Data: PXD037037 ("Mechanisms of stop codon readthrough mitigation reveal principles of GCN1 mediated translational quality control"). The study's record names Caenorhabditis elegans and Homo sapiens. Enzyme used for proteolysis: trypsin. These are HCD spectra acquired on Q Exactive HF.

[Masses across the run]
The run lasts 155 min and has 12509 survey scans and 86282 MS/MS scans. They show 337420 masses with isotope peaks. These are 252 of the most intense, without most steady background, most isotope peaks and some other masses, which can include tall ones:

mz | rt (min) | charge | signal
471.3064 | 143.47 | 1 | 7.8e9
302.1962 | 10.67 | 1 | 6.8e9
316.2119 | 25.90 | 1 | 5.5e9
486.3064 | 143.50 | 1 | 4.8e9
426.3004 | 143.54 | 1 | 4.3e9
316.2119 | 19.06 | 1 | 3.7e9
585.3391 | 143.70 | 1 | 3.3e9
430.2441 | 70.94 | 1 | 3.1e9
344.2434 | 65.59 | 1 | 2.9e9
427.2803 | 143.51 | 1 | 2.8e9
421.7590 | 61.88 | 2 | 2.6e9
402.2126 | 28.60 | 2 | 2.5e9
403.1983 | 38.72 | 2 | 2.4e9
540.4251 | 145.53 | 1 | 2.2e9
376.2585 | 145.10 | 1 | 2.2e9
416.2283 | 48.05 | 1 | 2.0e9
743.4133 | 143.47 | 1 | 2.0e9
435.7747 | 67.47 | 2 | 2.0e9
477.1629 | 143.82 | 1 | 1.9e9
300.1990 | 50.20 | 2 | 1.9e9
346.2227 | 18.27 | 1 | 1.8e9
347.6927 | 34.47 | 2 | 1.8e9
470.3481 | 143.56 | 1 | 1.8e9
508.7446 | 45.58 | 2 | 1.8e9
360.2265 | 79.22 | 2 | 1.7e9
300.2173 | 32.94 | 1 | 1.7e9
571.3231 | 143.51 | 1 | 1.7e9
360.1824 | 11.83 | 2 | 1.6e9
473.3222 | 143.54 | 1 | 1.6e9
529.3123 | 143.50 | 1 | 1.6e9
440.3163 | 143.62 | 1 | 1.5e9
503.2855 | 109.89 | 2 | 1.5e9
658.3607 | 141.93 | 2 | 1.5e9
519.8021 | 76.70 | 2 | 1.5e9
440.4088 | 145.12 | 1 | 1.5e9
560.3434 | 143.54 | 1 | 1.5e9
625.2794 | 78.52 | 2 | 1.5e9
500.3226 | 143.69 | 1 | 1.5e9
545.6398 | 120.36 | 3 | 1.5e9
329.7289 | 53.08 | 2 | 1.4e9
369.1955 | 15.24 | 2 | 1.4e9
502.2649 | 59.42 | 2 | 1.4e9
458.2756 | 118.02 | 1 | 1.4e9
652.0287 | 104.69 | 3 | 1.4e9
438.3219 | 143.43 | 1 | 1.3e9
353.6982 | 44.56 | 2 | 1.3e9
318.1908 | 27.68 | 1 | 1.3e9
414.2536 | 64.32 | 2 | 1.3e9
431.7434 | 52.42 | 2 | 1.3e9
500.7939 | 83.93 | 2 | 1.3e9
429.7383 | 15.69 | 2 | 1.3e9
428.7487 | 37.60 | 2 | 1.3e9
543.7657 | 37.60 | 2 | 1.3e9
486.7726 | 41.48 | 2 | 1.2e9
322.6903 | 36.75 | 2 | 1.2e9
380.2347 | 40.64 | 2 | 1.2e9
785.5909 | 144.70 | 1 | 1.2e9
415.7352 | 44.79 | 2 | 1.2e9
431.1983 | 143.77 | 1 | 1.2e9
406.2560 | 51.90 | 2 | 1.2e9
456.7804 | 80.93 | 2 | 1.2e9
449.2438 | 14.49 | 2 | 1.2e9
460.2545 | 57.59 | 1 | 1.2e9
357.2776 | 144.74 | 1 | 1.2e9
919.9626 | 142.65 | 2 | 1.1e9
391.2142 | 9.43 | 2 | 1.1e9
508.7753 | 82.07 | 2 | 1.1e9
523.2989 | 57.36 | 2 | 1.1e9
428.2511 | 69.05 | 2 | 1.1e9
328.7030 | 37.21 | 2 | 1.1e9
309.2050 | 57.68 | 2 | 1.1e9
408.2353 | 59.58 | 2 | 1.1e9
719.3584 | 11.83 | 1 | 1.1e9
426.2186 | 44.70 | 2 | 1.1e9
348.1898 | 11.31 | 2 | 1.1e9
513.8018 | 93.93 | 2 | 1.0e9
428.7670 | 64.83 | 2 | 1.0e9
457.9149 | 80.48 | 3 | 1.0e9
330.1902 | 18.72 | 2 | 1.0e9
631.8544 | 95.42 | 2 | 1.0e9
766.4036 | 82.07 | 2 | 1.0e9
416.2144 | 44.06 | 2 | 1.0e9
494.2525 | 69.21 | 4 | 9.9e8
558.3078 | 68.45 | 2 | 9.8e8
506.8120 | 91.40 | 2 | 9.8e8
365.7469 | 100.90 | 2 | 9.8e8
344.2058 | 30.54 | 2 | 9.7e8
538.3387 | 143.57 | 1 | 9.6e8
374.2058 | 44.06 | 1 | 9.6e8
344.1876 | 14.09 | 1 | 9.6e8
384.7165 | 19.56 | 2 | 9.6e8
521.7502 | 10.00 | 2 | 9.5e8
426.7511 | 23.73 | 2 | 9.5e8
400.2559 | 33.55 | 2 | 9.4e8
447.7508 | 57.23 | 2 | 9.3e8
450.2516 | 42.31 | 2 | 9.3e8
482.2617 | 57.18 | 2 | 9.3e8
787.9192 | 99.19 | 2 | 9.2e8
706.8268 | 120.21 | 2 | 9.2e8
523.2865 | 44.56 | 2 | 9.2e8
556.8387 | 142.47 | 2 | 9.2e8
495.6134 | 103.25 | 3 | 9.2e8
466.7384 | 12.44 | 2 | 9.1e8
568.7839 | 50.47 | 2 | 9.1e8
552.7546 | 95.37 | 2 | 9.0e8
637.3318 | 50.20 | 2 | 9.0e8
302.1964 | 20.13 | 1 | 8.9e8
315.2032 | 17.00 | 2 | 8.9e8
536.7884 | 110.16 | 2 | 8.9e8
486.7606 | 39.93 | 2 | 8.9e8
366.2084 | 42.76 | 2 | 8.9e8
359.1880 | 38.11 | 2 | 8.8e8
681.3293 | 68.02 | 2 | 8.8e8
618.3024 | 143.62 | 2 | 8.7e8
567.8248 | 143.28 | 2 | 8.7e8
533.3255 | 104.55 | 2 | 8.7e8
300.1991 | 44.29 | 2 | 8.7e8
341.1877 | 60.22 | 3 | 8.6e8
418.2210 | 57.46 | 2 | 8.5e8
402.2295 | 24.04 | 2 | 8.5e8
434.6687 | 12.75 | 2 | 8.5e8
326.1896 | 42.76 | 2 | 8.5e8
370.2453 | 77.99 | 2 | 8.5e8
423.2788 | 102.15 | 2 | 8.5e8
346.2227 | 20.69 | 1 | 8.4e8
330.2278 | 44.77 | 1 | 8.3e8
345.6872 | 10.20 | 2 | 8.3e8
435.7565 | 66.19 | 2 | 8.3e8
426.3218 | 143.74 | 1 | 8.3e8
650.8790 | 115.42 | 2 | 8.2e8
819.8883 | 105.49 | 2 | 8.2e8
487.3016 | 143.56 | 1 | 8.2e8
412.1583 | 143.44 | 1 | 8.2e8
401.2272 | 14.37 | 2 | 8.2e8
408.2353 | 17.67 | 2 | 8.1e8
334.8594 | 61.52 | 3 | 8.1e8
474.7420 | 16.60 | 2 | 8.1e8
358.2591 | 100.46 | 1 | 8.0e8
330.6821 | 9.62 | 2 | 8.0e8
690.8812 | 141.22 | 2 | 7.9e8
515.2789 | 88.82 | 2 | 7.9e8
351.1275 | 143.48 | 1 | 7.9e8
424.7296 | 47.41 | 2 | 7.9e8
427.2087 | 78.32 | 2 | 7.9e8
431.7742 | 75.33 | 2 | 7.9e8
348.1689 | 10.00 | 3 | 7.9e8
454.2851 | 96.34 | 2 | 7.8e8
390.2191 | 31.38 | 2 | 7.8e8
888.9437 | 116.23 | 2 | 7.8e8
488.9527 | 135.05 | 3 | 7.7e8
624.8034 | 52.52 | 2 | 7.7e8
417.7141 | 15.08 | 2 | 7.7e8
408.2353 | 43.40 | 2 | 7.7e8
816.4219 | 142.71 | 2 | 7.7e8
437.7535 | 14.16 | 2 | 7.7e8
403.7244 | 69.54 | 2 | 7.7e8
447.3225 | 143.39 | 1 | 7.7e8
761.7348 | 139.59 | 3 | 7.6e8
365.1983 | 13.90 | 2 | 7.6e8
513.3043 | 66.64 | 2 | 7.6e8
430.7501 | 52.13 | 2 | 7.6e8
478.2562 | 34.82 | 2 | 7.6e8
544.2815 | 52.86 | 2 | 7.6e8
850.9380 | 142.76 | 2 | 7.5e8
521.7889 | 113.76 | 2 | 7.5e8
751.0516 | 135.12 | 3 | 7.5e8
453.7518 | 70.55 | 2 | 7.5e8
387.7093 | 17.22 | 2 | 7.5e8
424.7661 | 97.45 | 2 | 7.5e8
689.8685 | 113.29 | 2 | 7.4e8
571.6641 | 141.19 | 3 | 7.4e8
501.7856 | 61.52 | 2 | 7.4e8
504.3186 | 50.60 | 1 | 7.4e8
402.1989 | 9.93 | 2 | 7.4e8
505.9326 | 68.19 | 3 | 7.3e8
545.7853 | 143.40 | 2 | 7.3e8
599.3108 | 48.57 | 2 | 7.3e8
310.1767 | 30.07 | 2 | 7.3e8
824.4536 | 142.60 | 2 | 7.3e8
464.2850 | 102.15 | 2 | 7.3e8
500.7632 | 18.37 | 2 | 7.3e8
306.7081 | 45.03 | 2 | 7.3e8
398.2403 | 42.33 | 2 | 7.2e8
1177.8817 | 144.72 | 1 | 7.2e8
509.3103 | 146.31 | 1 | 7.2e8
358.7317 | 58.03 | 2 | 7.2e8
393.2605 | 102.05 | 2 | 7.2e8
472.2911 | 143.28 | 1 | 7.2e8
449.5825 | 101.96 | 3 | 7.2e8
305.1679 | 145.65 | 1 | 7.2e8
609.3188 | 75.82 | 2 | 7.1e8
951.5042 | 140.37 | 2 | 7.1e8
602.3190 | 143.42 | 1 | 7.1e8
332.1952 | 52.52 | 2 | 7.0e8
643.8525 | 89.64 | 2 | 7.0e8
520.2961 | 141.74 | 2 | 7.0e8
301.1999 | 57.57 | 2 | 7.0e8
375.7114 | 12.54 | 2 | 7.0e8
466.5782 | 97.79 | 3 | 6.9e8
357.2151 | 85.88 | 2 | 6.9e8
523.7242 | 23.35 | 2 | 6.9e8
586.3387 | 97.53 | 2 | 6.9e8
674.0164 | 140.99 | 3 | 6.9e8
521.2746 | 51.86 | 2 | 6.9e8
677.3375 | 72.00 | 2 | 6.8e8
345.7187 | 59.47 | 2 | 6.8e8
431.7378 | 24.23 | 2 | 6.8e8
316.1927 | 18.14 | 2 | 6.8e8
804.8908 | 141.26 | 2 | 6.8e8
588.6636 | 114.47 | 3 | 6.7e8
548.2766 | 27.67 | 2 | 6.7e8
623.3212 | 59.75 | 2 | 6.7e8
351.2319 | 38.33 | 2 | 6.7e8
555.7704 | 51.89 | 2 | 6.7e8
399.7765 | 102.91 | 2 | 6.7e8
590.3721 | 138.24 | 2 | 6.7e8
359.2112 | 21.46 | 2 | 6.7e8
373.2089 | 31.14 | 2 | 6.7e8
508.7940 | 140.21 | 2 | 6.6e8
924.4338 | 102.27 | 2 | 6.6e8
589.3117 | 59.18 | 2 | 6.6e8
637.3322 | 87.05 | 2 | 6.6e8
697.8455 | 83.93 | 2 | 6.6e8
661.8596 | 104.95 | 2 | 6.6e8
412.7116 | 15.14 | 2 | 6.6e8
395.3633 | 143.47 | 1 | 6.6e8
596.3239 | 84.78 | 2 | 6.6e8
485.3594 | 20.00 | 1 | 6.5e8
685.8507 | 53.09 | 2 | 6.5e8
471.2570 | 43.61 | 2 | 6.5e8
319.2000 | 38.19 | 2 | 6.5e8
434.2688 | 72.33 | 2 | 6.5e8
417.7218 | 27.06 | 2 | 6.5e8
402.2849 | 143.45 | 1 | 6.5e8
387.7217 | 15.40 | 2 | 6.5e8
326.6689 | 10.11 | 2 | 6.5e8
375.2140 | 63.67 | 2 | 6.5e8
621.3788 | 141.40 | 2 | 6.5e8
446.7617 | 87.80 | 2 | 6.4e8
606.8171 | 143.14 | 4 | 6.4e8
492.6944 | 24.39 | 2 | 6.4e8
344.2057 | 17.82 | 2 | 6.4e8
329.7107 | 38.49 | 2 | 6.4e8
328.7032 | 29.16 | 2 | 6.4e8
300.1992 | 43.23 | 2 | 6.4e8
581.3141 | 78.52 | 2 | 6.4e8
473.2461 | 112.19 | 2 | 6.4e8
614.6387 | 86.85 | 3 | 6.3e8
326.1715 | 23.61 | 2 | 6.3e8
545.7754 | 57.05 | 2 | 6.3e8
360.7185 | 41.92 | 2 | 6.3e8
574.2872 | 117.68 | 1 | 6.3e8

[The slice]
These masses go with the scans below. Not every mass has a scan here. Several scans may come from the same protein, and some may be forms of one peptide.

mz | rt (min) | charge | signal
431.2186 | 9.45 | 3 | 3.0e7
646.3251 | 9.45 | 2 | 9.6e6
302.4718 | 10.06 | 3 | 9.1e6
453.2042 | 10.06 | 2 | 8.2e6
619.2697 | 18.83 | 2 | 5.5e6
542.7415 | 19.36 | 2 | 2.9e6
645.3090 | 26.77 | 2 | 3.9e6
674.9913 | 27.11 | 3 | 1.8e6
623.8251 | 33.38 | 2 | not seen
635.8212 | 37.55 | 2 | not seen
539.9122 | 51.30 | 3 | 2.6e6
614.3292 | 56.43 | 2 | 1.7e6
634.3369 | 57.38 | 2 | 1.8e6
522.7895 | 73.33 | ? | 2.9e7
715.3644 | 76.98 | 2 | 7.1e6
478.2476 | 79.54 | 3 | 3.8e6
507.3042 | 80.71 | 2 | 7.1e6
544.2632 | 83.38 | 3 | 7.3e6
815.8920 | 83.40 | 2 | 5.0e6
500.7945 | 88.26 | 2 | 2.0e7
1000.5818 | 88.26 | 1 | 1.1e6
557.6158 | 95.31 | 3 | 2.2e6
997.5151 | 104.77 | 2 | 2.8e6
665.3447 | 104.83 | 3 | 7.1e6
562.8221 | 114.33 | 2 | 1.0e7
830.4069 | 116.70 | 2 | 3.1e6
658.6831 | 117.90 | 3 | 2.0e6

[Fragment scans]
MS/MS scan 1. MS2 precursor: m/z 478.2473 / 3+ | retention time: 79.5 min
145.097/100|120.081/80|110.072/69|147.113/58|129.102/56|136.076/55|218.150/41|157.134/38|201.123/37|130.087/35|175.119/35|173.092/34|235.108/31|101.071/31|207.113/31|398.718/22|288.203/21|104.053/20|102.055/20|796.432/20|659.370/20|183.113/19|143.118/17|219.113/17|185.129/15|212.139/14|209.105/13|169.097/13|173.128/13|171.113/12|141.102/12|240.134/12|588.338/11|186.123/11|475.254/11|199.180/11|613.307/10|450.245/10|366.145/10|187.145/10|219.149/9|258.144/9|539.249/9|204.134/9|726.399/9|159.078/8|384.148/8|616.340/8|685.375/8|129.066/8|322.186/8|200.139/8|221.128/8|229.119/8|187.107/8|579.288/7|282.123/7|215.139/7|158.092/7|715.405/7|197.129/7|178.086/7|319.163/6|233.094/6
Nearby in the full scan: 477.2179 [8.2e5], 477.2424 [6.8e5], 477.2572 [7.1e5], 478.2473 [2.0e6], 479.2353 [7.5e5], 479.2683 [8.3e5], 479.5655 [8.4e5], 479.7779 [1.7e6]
Proposed sequence: TASFMVHAIGAEAK
Probability correct: 99%
Protein: Calponin-homology (CH) domain-containing protein (fln-2, A0A4V0IK09)
Assigned peaks: 101.071 [internal GA-28], 102.055 [immonium E], 104.053 [immonium M], 110.072 [immonium H], 120.081 [immonium F], 129.066 [internal GA], 129.102 [y1-18], 130.087 [y1-17], 143.118 [internal IG-28], 145.097 [a2], 147.113 [y1], 157.134 [internal AI-28], 159.078 [internal AS], 171.113 [internal IG], 173.092 [b2], 185.129 [internal AI], 200.139 [y2-18], 201.123 [y2-17], 207.113 [internal SF-28], 209.105 [internal HA], 218.150 [y2], 235.108 [internal SF], 322.186 [internal HAI], 398.718 [y8^2+], 475.254 [y5], 588.338 [y6], 659.370 [y7], 796.432 [y8]

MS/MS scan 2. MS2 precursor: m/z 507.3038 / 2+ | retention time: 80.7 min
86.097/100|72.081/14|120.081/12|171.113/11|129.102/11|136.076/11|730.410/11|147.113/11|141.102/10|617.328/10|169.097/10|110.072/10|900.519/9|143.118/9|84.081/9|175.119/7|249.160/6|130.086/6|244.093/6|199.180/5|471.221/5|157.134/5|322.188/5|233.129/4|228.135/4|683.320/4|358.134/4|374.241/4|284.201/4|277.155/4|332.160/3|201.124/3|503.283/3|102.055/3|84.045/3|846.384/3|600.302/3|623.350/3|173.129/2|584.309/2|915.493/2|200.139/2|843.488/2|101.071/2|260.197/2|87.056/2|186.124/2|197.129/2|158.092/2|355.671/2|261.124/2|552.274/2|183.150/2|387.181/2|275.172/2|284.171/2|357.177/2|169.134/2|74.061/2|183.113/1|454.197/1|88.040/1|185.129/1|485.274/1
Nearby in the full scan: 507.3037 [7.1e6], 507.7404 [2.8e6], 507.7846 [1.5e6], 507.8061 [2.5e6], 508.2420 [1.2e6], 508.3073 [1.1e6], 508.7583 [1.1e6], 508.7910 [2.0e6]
Proposed sequence: IGIINENIK
Probability correct: 99%
Protein: Calponin-homology (CH) domain-containing protein (fln-2, A0A4V0IK09)
Assigned peaks: 84.045 [immonium E-18], 84.081 [immonium K-17], 86.097 [immonium L/I], 87.056 [immonium N], 102.055 [immonium E], 129.102 [y1-18], 130.086 [y1-17], 143.118 [a2], 147.113 [y1], 171.113 [b2], 200.139 [internal IN-28], 228.135 [internal IN], 244.093 [internal NE], 260.197 [y2], 284.201 [b3], 357.177 [internal INE], 358.134 [internal NEN], 374.241 [y3], 471.221 [internal INEN], 485.274 [y4-18], 503.283 [y4], 600.302 [y5-17], 617.328 [y5], 730.410 [y6], 843.488 [y7], 900.519 [y8]

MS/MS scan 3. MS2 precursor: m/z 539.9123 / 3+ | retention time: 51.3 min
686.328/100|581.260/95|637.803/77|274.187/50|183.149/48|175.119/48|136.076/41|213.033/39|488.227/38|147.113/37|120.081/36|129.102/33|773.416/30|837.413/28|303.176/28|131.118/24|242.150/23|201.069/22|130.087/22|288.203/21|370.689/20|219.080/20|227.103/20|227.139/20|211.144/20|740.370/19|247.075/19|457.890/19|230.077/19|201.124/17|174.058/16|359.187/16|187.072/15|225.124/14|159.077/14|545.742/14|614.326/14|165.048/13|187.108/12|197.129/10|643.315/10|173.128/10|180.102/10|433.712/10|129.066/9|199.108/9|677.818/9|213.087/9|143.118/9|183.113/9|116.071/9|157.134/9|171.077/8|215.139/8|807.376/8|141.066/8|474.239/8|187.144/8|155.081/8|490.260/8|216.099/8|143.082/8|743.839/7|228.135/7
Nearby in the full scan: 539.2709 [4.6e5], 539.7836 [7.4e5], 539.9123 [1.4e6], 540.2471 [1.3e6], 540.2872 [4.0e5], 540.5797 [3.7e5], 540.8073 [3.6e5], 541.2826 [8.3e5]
Proposed sequence: MDPLADEEEREQR
Probability correct: 99%
Protein: Calponin-homology (CH) domain-containing protein (fln-2, A0A4V0IK09)
Assigned peaks: 175.119 [y1], 219.080 [a2], 247.075 [b2], 303.176 [y2], 359.187 [y5^2+], 457.890 [y11^3+], 488.227 [y7^2+], 545.742 [y8^2+], 581.260 [y9^2+], 637.803 [y10^2+], 677.818 [y11-17^2+], 686.328 [y11^2+], 743.839 [y12^2+]

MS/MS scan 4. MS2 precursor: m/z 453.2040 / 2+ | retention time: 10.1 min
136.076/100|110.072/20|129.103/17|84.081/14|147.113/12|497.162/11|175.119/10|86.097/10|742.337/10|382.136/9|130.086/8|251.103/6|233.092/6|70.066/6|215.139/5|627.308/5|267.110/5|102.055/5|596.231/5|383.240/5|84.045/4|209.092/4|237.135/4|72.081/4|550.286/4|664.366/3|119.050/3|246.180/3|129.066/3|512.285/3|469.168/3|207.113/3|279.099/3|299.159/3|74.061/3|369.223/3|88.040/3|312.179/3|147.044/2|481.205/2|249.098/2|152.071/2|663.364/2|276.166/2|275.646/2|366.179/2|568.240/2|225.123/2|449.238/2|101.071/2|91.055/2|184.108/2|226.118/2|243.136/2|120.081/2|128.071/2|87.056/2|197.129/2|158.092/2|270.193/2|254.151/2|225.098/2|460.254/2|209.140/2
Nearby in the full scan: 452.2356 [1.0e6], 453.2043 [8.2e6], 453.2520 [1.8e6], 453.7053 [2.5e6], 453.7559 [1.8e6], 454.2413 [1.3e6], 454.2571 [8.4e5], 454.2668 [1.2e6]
Proposed sequence: YDDEHVK
Probability correct: 99%
Protein: Calponin-homology (CH) domain-containing protein (fln-2, A0A4V0IK09)
Assigned peaks: 72.081 [immonium V], 84.045 [immonium E-18], 84.081 [immonium K-17], 88.040 [immonium D], 102.055 [immonium E], 110.072 [immonium H], 129.103 [y1-18], 130.086 [y1-17], 136.076 [immonium Y], 147.113 [y1], 209.140 [internal HV-28], 237.135 [internal HV], 246.180 [y2], 249.098 [internal EH-18], 251.103 [a2], 267.110 [internal EH], 279.099 [b2], 366.179 [internal EHV], 382.136 [internal DEH], 383.240 [y3], 481.205 [internal DEHV], 497.162 [internal DDEH], 512.285 [y4], 627.308 [y5], 742.337 [y6]

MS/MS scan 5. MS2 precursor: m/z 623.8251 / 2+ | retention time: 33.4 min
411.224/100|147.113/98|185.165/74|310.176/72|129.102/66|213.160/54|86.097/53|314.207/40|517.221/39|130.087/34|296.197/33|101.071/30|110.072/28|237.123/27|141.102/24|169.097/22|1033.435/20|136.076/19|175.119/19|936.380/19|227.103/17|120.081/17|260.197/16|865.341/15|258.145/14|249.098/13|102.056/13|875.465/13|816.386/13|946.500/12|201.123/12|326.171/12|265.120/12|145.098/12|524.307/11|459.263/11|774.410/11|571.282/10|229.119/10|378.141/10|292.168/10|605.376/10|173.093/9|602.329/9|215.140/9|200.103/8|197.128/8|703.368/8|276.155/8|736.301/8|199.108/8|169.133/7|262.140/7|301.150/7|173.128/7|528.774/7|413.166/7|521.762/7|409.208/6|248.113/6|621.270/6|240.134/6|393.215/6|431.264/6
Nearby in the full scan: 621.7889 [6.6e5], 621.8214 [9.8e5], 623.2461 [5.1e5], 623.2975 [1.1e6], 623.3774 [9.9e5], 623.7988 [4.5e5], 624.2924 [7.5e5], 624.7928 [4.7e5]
Proposed sequence: TAQATATGAGLER
Probability correct: 90%
Protein: Calponin-homology (CH) domain-containing protein (fln-2, A0A4V0IK09)
Assigned peaks: 86.097 [immonium L/I], 101.071 [immonium Q], 102.056 [immonium E], 145.098 [a2], 173.093 [b2], 175.119 [y1], 301.150 [b3], 528.774 [y11-18^2+], 602.329 [y6], 703.368 [y7], 774.410 [y8], 875.465 [y9], 946.500 [y10]

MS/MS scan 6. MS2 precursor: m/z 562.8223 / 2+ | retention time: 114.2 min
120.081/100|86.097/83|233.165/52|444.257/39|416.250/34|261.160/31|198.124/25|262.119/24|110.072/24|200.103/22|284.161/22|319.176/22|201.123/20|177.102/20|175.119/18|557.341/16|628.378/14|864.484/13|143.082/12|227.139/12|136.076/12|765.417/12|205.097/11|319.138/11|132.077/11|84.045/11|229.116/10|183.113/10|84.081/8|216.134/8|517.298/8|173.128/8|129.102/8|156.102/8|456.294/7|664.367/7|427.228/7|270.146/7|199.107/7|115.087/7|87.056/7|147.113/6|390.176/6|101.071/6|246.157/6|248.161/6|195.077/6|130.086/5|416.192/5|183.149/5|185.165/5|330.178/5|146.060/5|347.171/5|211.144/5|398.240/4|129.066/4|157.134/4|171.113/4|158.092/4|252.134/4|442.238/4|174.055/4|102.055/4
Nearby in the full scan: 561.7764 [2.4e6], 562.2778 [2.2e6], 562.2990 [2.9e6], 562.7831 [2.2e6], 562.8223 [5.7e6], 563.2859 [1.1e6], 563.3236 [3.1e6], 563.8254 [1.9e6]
Proposed sequence: FLVTFTPATK
Probability correct: 99%
Protein: Calponin-homology (CH) domain-containing protein (fln-2, A0A4V0IK09)
Assigned peaks: 84.081 [immonium K-17], 86.097 [immonium L/I], 120.081 [immonium F], 129.102 [y1-18], 130.086 [y1-17], 147.113 [y1], 171.113 [internal TP-28], 173.128 [internal VT-28], 183.113 [internal VT-18], 199.107 [internal TP], 201.123 [internal VT], 233.165 [a2], 248.161 [y2], 252.134 [internal TPA-18], 261.160 [b2], 270.146 [internal TPA], 398.240 [y4-18], 416.250 [y4], 517.298 [y5], 664.367 [y6], 765.417 [y7], 864.484 [y8]

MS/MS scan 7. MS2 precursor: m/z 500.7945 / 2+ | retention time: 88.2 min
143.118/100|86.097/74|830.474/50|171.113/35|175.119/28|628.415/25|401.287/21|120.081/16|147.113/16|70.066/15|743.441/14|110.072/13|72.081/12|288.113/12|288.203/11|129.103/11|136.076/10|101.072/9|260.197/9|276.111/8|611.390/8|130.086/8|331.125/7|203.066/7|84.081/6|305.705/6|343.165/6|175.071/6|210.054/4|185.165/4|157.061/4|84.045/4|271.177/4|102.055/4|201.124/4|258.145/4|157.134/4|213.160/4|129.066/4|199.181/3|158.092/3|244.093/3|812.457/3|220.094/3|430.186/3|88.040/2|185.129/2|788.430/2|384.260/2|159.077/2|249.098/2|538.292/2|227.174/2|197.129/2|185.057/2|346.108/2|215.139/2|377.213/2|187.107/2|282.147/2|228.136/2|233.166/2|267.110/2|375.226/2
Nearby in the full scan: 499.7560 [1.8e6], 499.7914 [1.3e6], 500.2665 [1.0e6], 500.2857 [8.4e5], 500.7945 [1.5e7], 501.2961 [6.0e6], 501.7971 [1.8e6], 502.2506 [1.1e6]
Proposed sequence: GLSDQVLLR
Probability correct: 99%
Protein: Calponin-homology (CH) domain-containing protein (fln-2, A0A4V0IK09)
Assigned peaks: 72.081 [immonium V], 84.045 [immonium Q-17], 86.097 [immonium L/I], 88.040 [immonium D], 101.072 [immonium Q], 143.118 [a2], 158.092 [y1-17], 171.113 [b2], 175.071 [internal SD-28], 175.119 [y1], 185.057 [internal SD-18], 185.165 [internal VL-28], 199.181 [internal LL-28], 201.124 [internal LS], 203.066 [internal SD], 213.160 [internal VL], 227.174 [internal LL], 228.136 [internal QV], 244.093 [internal DQ], 258.145 [b3], 271.177 [y2-17], 288.203 [y2], 331.125 [internal SDQ], 384.260 [y3-17], 401.287 [y3], 611.390 [y5-17], 628.415 [y5], 743.441 [y6], 812.457 [y7-18], 830.474 [y7]

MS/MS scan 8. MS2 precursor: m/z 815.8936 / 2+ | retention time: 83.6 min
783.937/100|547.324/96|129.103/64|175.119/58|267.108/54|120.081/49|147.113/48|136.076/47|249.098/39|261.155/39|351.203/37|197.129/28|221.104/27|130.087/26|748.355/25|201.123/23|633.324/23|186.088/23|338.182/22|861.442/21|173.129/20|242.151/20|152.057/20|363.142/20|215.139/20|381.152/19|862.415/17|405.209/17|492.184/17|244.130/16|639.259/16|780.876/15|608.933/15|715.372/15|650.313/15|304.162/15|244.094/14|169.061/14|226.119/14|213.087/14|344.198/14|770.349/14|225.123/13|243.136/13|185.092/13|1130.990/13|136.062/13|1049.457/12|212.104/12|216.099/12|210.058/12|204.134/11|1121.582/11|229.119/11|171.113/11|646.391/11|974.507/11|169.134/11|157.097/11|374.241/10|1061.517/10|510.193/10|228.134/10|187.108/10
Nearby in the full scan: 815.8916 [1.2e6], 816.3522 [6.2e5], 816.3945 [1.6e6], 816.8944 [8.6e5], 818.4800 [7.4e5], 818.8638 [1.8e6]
Proposed sequence: EHNEFIIDGSDINK
Probability correct: 99%
Protein: Calponin-homology (CH) domain-containing protein (fln-2, A0A4V0IK09)
Assigned peaks: 120.081 [immonium F], 129.103 [y1-18], 130.087 [y1-17], 147.113 [y1], 244.130 [y2-17], 249.098 [b2-18], 261.155 [y2], 267.108 [b2], 363.142 [b3-18], 374.241 [y3], 381.152 [b3], 492.184 [b4-18], 510.193 [b4], 633.324 [y6], 639.259 [b5-18], 748.355 [y7], 770.349 [b6], 861.442 [y8], 974.507 [y9], 1121.582 [y10]

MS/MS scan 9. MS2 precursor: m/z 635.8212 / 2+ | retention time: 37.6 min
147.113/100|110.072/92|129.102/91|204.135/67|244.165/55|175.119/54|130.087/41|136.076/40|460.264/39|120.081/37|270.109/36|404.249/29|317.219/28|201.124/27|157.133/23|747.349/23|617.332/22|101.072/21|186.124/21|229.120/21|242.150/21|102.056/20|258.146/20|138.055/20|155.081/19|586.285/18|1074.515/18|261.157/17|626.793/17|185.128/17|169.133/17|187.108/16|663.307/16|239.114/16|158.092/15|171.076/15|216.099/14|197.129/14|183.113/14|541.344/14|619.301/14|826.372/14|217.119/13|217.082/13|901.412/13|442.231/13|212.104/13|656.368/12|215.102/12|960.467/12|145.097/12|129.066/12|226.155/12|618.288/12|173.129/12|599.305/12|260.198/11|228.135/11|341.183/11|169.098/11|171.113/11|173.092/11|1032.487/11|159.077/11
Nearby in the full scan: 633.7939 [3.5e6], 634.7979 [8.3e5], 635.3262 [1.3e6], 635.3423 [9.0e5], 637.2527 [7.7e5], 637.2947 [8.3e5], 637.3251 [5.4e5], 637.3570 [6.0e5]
Proposed sequence: VPNNVQMQGAGR
Probability correct: 90%
Protein: Calponin-homology (CH) domain-containing protein (fln-2, A0A4V0IK09)
Assigned peaks: 101.072 [immonium Q], 158.092 [y1-17], 169.133 [a2], 175.119 [y1], 197.129 [b2], 586.285 [y11^2+], 619.301 [y6], 747.349 [y7], 960.467 [y9], 1074.515 [y10]

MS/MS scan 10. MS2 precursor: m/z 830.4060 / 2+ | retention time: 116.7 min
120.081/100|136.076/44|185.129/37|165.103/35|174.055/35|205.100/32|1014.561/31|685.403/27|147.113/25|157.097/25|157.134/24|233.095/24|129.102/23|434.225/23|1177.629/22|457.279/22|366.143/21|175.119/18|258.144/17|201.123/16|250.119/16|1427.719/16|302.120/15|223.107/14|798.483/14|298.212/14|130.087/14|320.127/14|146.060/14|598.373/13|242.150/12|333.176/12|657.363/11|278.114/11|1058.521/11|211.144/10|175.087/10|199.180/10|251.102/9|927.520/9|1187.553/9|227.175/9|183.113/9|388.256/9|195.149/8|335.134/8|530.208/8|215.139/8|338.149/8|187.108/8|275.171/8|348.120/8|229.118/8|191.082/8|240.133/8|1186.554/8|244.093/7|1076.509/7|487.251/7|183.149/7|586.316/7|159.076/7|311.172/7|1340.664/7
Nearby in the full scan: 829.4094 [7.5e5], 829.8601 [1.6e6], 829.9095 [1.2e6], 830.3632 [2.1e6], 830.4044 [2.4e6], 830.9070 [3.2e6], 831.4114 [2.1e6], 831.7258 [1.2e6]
Proposed sequence: TMSYYSELSGPGLVR
Probability correct: 99%
Protein: Calponin-homology (CH) domain-containing protein (fln-2, A0A4V0IK09)
Assigned peaks: 136.076 [immonium Y], 175.119 [y1], 205.100 [a2], 233.095 [b2], 240.133 [internal LSG-18], 258.144 [internal LSG], 302.120 [b3-18], 320.127 [b3], 598.373 [y6], 685.403 [y7], 798.483 [y8], 927.520 [y9], 1014.561 [y10], 1177.629 [y11], 1340.664 [y12], 1427.719 [y13]

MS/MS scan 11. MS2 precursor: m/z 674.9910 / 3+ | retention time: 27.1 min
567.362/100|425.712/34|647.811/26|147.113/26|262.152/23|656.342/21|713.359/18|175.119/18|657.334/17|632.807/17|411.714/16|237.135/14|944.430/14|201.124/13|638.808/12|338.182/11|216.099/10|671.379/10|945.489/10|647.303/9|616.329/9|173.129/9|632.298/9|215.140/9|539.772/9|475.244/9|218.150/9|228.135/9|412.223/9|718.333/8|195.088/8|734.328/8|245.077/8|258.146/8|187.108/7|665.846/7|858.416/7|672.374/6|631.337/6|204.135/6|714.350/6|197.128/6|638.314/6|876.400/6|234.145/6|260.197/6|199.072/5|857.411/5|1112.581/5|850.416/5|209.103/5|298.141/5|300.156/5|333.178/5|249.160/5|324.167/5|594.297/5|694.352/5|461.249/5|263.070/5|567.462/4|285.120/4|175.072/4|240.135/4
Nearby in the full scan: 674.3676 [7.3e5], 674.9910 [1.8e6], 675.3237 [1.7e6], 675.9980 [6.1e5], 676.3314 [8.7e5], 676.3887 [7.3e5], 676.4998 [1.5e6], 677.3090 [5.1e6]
Proposed sequence: RATTPEGHVEPVNDNEEK picked at isotope +1
Probability correct: 85%
Runners-up: something unlisted, probability 15%
Protein: Calponin-homology (CH) domain-containing protein (fln-2, A0A4V0IK09)
Assigned peaks: 147.113 [y1], 258.146 [y2-18], 300.156 [internal TTP], 425.712 [b8^2+], 475.244 [b9^2+], 539.772 [b10^2+], 656.342 [b6], 713.359 [b7], 850.416 [b8], 944.430 [y8]

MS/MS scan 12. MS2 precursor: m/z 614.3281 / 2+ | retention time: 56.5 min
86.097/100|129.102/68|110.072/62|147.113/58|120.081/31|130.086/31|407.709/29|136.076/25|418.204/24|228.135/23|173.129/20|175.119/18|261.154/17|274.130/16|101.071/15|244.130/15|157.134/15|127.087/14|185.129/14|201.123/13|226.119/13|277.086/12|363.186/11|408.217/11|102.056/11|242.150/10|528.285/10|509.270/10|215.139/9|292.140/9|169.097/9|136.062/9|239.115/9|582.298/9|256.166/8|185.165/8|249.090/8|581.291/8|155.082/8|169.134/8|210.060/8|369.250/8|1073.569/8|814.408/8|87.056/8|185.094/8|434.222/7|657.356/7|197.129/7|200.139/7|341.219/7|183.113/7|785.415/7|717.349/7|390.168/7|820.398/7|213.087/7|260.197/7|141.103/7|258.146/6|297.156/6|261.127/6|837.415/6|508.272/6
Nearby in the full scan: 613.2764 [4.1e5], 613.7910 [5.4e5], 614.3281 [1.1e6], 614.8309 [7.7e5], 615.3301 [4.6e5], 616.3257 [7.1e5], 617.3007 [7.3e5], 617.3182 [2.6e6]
Proposed sequence: GPHTVNITFNK
Probability correct: 99%
Protein: Calponin-homology (CH) domain-containing protein (fln-2, A0A4V0IK09)
Assigned peaks: 86.097 [immonium L/I], 87.056 [immonium N], 110.072 [immonium H], 120.081 [immonium F], 127.087 [a2], 129.102 [y1-18], 130.086 [y1-17], 147.113 [y1], 155.082 [b2], 173.129 [internal TV-28], 183.113 [internal TV-18], 197.129 [internal IT-18], 200.139 [internal NI-28], 201.123 [internal TV], 215.139 [internal IT], 228.135 [internal NI], 239.115 [internal HT], 244.130 [y2-17], 261.154 [y2], 274.130 [b3-18], 292.140 [b3], 408.217 [y3], 509.270 [y4], 528.285 [y9-18^2+], 1073.569 [y9]

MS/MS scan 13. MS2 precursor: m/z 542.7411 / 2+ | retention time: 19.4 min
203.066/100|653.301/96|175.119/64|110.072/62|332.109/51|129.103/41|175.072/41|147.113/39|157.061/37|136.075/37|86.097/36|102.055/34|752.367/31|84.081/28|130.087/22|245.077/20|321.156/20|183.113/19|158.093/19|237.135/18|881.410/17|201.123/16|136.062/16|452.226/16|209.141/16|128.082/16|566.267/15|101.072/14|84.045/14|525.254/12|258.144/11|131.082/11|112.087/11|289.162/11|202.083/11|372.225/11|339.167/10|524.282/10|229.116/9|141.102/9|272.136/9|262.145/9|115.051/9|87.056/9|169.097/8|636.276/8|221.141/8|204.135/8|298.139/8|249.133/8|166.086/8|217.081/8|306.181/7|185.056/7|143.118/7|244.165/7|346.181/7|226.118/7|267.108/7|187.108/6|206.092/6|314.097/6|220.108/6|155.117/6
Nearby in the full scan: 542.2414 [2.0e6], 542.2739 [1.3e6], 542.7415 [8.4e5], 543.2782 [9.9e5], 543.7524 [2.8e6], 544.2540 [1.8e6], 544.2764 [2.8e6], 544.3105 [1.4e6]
Proposed sequence: SDEVSNYNR picked at isotope +1
Probability correct: 99%
Protein: Calponin-homology (CH) domain-containing protein (fln-2, A0A4V0IK09)
Assigned peaks: 84.045 [immonium E-18], 87.056 [immonium N], 102.055 [immonium E], 112.087 [immonium R-17], 136.075 [immonium Y], 158.093 [y1-17], 169.097 [internal VS-18], 175.072 [a2], 175.119 [y1], 185.056 [b2-18], 187.108 [internal VS], 201.123 [internal EV-28], 202.083 [internal SN], 203.066 [b2], 217.081 [internal DE-28], 229.116 [internal EV], 245.077 [internal DE], 272.136 [y2-17], 289.162 [y2], 314.097 [b3-18], 332.109 [b3], 452.226 [y3], 566.267 [y4], 636.276 [y5-17], 653.301 [y5], 752.367 [y6], 881.410 [y7]

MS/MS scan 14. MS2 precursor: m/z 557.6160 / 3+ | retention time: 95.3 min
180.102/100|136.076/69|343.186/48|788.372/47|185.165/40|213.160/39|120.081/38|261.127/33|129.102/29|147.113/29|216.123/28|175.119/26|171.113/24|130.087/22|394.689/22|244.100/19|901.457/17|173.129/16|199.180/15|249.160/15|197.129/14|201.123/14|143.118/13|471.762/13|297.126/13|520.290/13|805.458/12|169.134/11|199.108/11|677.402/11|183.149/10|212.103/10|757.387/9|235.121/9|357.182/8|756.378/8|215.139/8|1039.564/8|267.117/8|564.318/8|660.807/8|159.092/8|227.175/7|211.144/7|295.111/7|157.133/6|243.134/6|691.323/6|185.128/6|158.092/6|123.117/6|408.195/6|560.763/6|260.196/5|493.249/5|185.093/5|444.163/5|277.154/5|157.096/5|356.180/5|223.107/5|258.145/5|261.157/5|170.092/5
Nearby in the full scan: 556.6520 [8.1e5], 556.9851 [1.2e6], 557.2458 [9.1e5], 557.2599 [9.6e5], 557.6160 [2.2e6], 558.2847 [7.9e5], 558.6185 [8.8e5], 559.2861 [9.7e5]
Proposed sequence: TPNMTSPHQIEFLR
Probability correct: 99%
Protein: Dynactin subunit 6 (dnc-6, Q9N3F1)
Assigned peaks: 120.081 [immonium F], 158.092 [y1-17], 171.113 [a2], 175.119 [y1], 199.108 [b2], 471.762 [y7^2+], 520.290 [y8^2+], 564.318 [y4], 677.402 [y5], 805.458 [y6], 1039.564 [y8]

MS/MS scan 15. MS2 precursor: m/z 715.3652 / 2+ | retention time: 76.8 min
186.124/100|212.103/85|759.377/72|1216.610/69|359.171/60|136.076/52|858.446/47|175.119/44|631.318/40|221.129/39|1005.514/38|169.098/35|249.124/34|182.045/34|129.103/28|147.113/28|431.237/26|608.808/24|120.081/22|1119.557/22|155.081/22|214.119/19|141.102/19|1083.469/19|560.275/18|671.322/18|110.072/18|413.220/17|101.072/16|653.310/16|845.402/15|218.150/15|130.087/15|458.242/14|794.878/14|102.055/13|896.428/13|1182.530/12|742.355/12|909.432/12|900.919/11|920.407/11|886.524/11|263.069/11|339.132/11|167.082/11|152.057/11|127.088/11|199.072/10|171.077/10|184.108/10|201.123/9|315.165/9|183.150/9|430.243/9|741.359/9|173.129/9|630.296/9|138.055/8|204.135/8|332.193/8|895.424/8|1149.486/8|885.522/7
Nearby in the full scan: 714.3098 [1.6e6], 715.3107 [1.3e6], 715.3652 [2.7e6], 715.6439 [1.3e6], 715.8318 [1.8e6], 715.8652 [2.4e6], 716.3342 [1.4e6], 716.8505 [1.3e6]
Proposed sequence: NVPNFVQAEGQAR
Probability correct: 99%
Protein: Calponin-homology (CH) domain-containing protein (fln-2, A0A4V0IK09)
Assigned peaks: 101.072 [immonium Q], 102.055 [immonium E], 120.081 [immonium F], 175.119 [y1], 186.124 [a2], 214.119 [b2], 359.171 [internal PNF], 431.237 [y4], 458.242 [internal VPNF], 560.275 [y5], 608.808 [y11^2+], 631.318 [y6], 741.359 [y7-18], 742.355 [y7-17], 759.377 [y7], 858.446 [y8], 1005.514 [y9], 1119.557 [y10], 1216.610 [y11]

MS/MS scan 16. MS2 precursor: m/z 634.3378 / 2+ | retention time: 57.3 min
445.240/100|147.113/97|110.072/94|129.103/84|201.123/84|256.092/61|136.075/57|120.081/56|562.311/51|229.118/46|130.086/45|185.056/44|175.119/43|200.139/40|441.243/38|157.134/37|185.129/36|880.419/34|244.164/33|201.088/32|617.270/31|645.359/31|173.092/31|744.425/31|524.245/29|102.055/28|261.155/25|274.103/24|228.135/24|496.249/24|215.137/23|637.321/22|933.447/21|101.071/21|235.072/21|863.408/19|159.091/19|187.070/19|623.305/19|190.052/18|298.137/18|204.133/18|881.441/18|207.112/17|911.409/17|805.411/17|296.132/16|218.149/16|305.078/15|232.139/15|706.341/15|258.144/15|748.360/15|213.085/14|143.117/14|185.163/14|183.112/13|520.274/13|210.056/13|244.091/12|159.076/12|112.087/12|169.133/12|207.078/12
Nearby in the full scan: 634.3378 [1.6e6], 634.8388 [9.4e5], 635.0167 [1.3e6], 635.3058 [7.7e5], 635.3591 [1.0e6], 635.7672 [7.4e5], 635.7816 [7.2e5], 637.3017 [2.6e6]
Proposed sequence: DISAHVTVPSGGK
Probability correct: 99%
Protein: Calponin-homology (CH) domain-containing protein (fln-2, A0A4V0IK09)
Assigned peaks: 110.072 [immonium H], 129.103 [y1-18], 130.086 [y1-17], 147.113 [y1], 201.123 [a2], 204.133 [y2], 229.118 [b2], 261.155 [y3], 296.132 [internal SAH], 298.137 [b3-18], 441.243 [y9^2+], 445.240 [y5], 496.249 [a5], 520.274 [y11^2+], 524.245 [b5], 623.305 [b6], 645.359 [y7], 706.341 [b7-18], 744.425 [y8], 805.411 [b8-18]

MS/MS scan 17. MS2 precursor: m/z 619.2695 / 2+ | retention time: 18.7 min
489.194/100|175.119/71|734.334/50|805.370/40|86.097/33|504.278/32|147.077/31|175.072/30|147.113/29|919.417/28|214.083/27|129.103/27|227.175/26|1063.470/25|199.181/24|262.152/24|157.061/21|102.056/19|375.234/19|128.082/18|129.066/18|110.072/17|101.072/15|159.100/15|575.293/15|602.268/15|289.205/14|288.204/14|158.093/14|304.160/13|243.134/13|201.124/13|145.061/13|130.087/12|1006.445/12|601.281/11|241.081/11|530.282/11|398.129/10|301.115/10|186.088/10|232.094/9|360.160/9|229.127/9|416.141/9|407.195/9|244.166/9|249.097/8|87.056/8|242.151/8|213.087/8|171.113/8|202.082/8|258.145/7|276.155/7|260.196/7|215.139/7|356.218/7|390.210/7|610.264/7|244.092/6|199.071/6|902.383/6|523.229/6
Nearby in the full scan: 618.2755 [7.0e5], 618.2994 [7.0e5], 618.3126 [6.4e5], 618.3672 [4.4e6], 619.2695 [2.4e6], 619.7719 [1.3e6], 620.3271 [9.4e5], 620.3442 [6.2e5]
Proposed sequence: SSGSNADDEISR
Probability correct: 99%
Protein: Calponin-homology (CH) domain-containing protein (fln-2, A0A4V0IK09)
Assigned peaks: 86.097 [immonium L/I], 87.056 [immonium N], 102.056 [immonium E], 145.061 [internal SG], 147.077 [a2], 157.061 [b2-18], 158.093 [y1-17], 175.072 [b2], 175.119 [y1], 186.088 [internal NA], 201.124 [internal IS], 202.082 [internal SN], 214.083 [b3-18], 215.139 [internal EI-28], 232.094 [b3], 243.134 [internal EI], 262.152 [y2], 301.115 [b4-18], 375.234 [y3], 416.141 [b5-17], 504.278 [y4], 523.229 [y10-18^2+], 610.264 [parent-18^2+], 734.334 [y6], 805.370 [y7], 902.383 [y8-17], 919.417 [y8], 1006.445 [y9], 1063.470 [y10]

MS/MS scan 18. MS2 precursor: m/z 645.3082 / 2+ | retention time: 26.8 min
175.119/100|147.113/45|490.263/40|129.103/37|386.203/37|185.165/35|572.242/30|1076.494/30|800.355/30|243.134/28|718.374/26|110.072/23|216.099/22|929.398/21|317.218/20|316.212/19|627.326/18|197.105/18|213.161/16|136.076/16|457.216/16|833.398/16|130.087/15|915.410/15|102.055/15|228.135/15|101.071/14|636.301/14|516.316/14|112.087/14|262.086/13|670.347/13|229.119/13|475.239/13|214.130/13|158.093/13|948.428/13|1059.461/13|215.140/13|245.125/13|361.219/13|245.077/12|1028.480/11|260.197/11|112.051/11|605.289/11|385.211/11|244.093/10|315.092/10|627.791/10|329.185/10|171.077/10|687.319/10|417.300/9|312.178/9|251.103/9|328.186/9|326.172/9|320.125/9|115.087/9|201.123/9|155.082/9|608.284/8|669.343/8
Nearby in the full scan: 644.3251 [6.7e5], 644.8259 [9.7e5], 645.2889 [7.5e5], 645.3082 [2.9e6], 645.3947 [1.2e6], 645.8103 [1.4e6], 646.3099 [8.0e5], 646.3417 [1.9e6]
Proposed sequence: GRQDDIDEVSR
Probability correct: 99%
Protein: Calponin-homology (CH) domain-containing protein (fln-2, A0A4V0IK09)
Assigned peaks: 101.071 [immonium Q], 102.055 [immonium E], 112.087 [immonium R-17], 158.093 [y1-17], 175.119 [y1], 197.105 [b2-17], 214.130 [b2], 245.125 [y2-17], 361.219 [y3], 457.216 [b4], 490.263 [y4], 572.242 [b5], 605.289 [y5], 608.284 [y10-17^2+], 636.301 [parent-18^2+], 718.374 [y6], 800.355 [b7], 833.398 [y7], 929.398 [b8], 948.428 [y8], 1059.461 [y9-17], 1076.494 [y9]

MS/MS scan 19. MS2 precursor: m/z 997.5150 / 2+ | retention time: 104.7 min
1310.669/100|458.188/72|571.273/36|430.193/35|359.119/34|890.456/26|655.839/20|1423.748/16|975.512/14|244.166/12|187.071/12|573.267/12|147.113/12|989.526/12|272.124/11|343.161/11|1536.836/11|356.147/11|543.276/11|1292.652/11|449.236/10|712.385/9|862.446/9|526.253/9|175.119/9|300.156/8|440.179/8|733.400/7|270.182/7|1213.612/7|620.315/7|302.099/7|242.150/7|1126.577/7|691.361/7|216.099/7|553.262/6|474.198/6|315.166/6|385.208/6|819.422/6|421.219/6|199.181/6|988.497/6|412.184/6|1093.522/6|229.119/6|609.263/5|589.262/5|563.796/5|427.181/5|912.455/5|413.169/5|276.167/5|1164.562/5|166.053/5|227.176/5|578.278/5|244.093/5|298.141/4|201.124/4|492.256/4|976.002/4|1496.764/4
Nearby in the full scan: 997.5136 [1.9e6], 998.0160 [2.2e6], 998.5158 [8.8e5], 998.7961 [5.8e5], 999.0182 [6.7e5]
Proposed sequence: DADGVIIPSHVAQLESGSAK
Probability correct: 99%
Protein: Calponin-homology (CH) domain-containing protein (fln-2, A0A4V0IK09)
Assigned peaks: 147.113 [y1], 187.071 [b2], 199.181 [internal II-28], 201.124 [y2-17], 216.099 [internal GSA], 227.176 [internal II], 242.150 [internal QL], 244.093 [internal ADG], 270.182 [internal GVI], 272.124 [internal DGV], 302.099 [b3], 343.161 [internal ADGV], 359.119 [b4], 385.208 [internal DGVI], 421.219 [internal PSHV], 430.193 [a5], 440.179 [b5-18], 449.236 [y5], 458.188 [b5], 492.256 [internal PSHVA], 543.276 [a6], 553.262 [b6-18], 563.796 [y11^2+], 571.273 [b6], 578.278 [y6], 620.315 [internal PSHVAQ], 655.839 [y13^2+], 691.361 [y7], 712.385 [y14^2+], 819.422 [y8], 890.456 [y9], 989.526 [y10], 1126.577 [y11], 1213.612 [y12], 1292.652 [y13-18], 1310.669 [y13], 1423.748 [y14], 1536.836 [y15]

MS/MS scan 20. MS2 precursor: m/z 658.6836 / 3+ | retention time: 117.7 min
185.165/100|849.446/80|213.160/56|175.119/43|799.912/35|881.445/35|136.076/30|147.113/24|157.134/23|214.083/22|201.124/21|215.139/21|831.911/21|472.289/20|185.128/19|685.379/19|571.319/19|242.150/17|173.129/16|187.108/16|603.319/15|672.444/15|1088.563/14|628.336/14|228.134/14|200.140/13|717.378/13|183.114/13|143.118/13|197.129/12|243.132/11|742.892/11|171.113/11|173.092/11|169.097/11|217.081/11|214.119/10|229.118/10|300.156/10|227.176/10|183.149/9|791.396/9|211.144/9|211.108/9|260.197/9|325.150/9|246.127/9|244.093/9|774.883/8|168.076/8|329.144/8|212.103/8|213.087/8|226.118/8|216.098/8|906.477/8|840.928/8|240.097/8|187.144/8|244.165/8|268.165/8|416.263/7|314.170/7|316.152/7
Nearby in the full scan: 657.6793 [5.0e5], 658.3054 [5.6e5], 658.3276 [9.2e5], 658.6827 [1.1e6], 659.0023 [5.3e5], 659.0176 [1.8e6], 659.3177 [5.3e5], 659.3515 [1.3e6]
Proposed sequence: VIVNDLDM[Oxidation]DRDGTLLLR
Probability correct: 99%
Protein: Calponin-homology (CH) domain-containing protein (fln-2, A0A4V0IK09)
Assigned peaks: 175.119 [y1], 185.165 [a2], 213.160 [b2], 329.144 [internal VND], 472.289 [y8^2+], 571.319 [y10-64^2+], 603.319 [y10^2+], 672.444 [y6], 685.379 [y12-64^2+], 717.378 [y12^2+], 742.892 [y13-64^2+], 774.883 [y13^2+], 799.912 [y14-64^2+], 831.911 [y14^2+], 849.446 [y15-64^2+], 881.445 [y15^2+]

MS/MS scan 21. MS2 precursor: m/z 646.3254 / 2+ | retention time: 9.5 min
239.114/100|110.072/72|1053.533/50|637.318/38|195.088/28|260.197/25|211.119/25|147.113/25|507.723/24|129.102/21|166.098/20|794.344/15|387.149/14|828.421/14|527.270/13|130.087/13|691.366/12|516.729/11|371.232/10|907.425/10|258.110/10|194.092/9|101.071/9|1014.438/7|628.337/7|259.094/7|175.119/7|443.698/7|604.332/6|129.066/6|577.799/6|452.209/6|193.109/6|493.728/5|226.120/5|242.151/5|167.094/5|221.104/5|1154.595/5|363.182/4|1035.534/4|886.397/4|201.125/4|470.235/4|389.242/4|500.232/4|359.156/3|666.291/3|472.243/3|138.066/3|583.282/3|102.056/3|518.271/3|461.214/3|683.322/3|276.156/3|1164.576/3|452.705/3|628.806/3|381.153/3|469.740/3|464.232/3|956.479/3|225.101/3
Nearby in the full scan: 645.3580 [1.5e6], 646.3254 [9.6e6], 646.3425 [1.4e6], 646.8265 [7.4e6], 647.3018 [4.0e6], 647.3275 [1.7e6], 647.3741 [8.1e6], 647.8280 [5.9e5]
Proposed sequence: HTPQHSSEQIK
Probability correct: 99%
Protein: Calponin-homology (CH) domain-containing protein (fln-2, A0A4V0IK09)
Assigned peaks: 101.071 [immonium Q], 102.056 [immonium E], 110.072 [immonium H], 129.102 [y1-18], 130.087 [y1-17], 147.113 [y1], 211.119 [a2], 221.104 [b2-18], 225.101 [internal HS], 226.120 [internal PQ], 239.114 [b2], 242.151 [internal QI], 258.110 [internal EQ], 260.197 [y2], 371.232 [y3-17], 443.698 [b8-18^2+], 469.740 [y8-18^2+], 470.235 [y8-17^2+], 507.723 [b9-18^2+], 516.729 [b9^2+], 527.270 [y9^2+], 577.799 [y10^2+], 604.332 [y5], 637.318 [parent-18^2+], 691.366 [y6], 828.421 [y7], 956.479 [y8], 1014.438 [b9-18], 1053.533 [y9]

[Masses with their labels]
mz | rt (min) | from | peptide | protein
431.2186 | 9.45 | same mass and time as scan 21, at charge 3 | HTPQHSSEQIK | fln-2
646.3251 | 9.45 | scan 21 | HTPQHSSEQIK | fln-2
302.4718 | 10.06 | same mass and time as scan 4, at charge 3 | YDDEHVK | fln-2
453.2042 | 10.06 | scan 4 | YDDEHVK | fln-2
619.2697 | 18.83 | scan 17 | SSGSNADDEISR | fln-2
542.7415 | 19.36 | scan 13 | SDEVSNYNR picked at isotope +1 | fln-2
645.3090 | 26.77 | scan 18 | GRQDDIDEVSR | fln-2
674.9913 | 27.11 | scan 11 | RATTPEGHVEPVNDNEEK picked at isotope +1 | fln-2
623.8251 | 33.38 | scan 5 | TAQATATGAGLER | fln-2
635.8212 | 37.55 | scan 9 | VPNNVQMQGAGR | fln-2
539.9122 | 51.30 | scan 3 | MDPLADEEEREQR | fln-2
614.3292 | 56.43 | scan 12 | GPHTVNITFNK | fln-2
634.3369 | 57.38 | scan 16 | DISAHVTVPSGGK | fln-2
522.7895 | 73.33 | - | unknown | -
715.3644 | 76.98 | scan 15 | NVPNFVQAEGQAR | fln-2
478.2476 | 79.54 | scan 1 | TASFMVHAIGAEAK | fln-2
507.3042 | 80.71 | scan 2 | IGIINENIK | fln-2
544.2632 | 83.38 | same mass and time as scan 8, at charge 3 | EHNEFIIDGSDINK | fln-2
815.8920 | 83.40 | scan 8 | EHNEFIIDGSDINK | fln-2
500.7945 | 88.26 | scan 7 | GLSDQVLLR | fln-2
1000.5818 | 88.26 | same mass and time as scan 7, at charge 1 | GLSDQVLLR | fln-2
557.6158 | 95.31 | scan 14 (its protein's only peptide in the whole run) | TPNMTSPHQIEFLR | dnc-6 (rests on one peptide)
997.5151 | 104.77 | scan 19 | DADGVIIPSHVAQLESGSAK | fln-2
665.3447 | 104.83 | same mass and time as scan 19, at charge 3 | DADGVIIPSHVAQLESGSAK | fln-2
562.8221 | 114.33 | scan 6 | FLVTFTPATK | fln-2
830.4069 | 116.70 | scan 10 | TMSYYSELSGPGLVR | fln-2
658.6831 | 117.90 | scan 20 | VIVNDLDM[Oxidation]DRDGTLLLR | fln-2

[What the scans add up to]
- Scans 1, 2, 3, 4, 5, 6, 7, 8, 9, 10, 11, 12, 13, 15, 16, 17, 18, 19, 20 and 21: 20 peptides of Calponin-homology (CH) domain-containing protein (fln-2, A0A4V0IK09). These scans cover residues 780-806, 955-969, 1089-1100, 1385-1397, 1514-1531, 1596-1606, 1622-1630, 1959-1999, 2254-2266, 2388-2400, 2465-2475, 2589-2597, 2768-2784, 2892-2903, 2918-2931, 3009-3017 and 3071-3077 of its 3257 residues.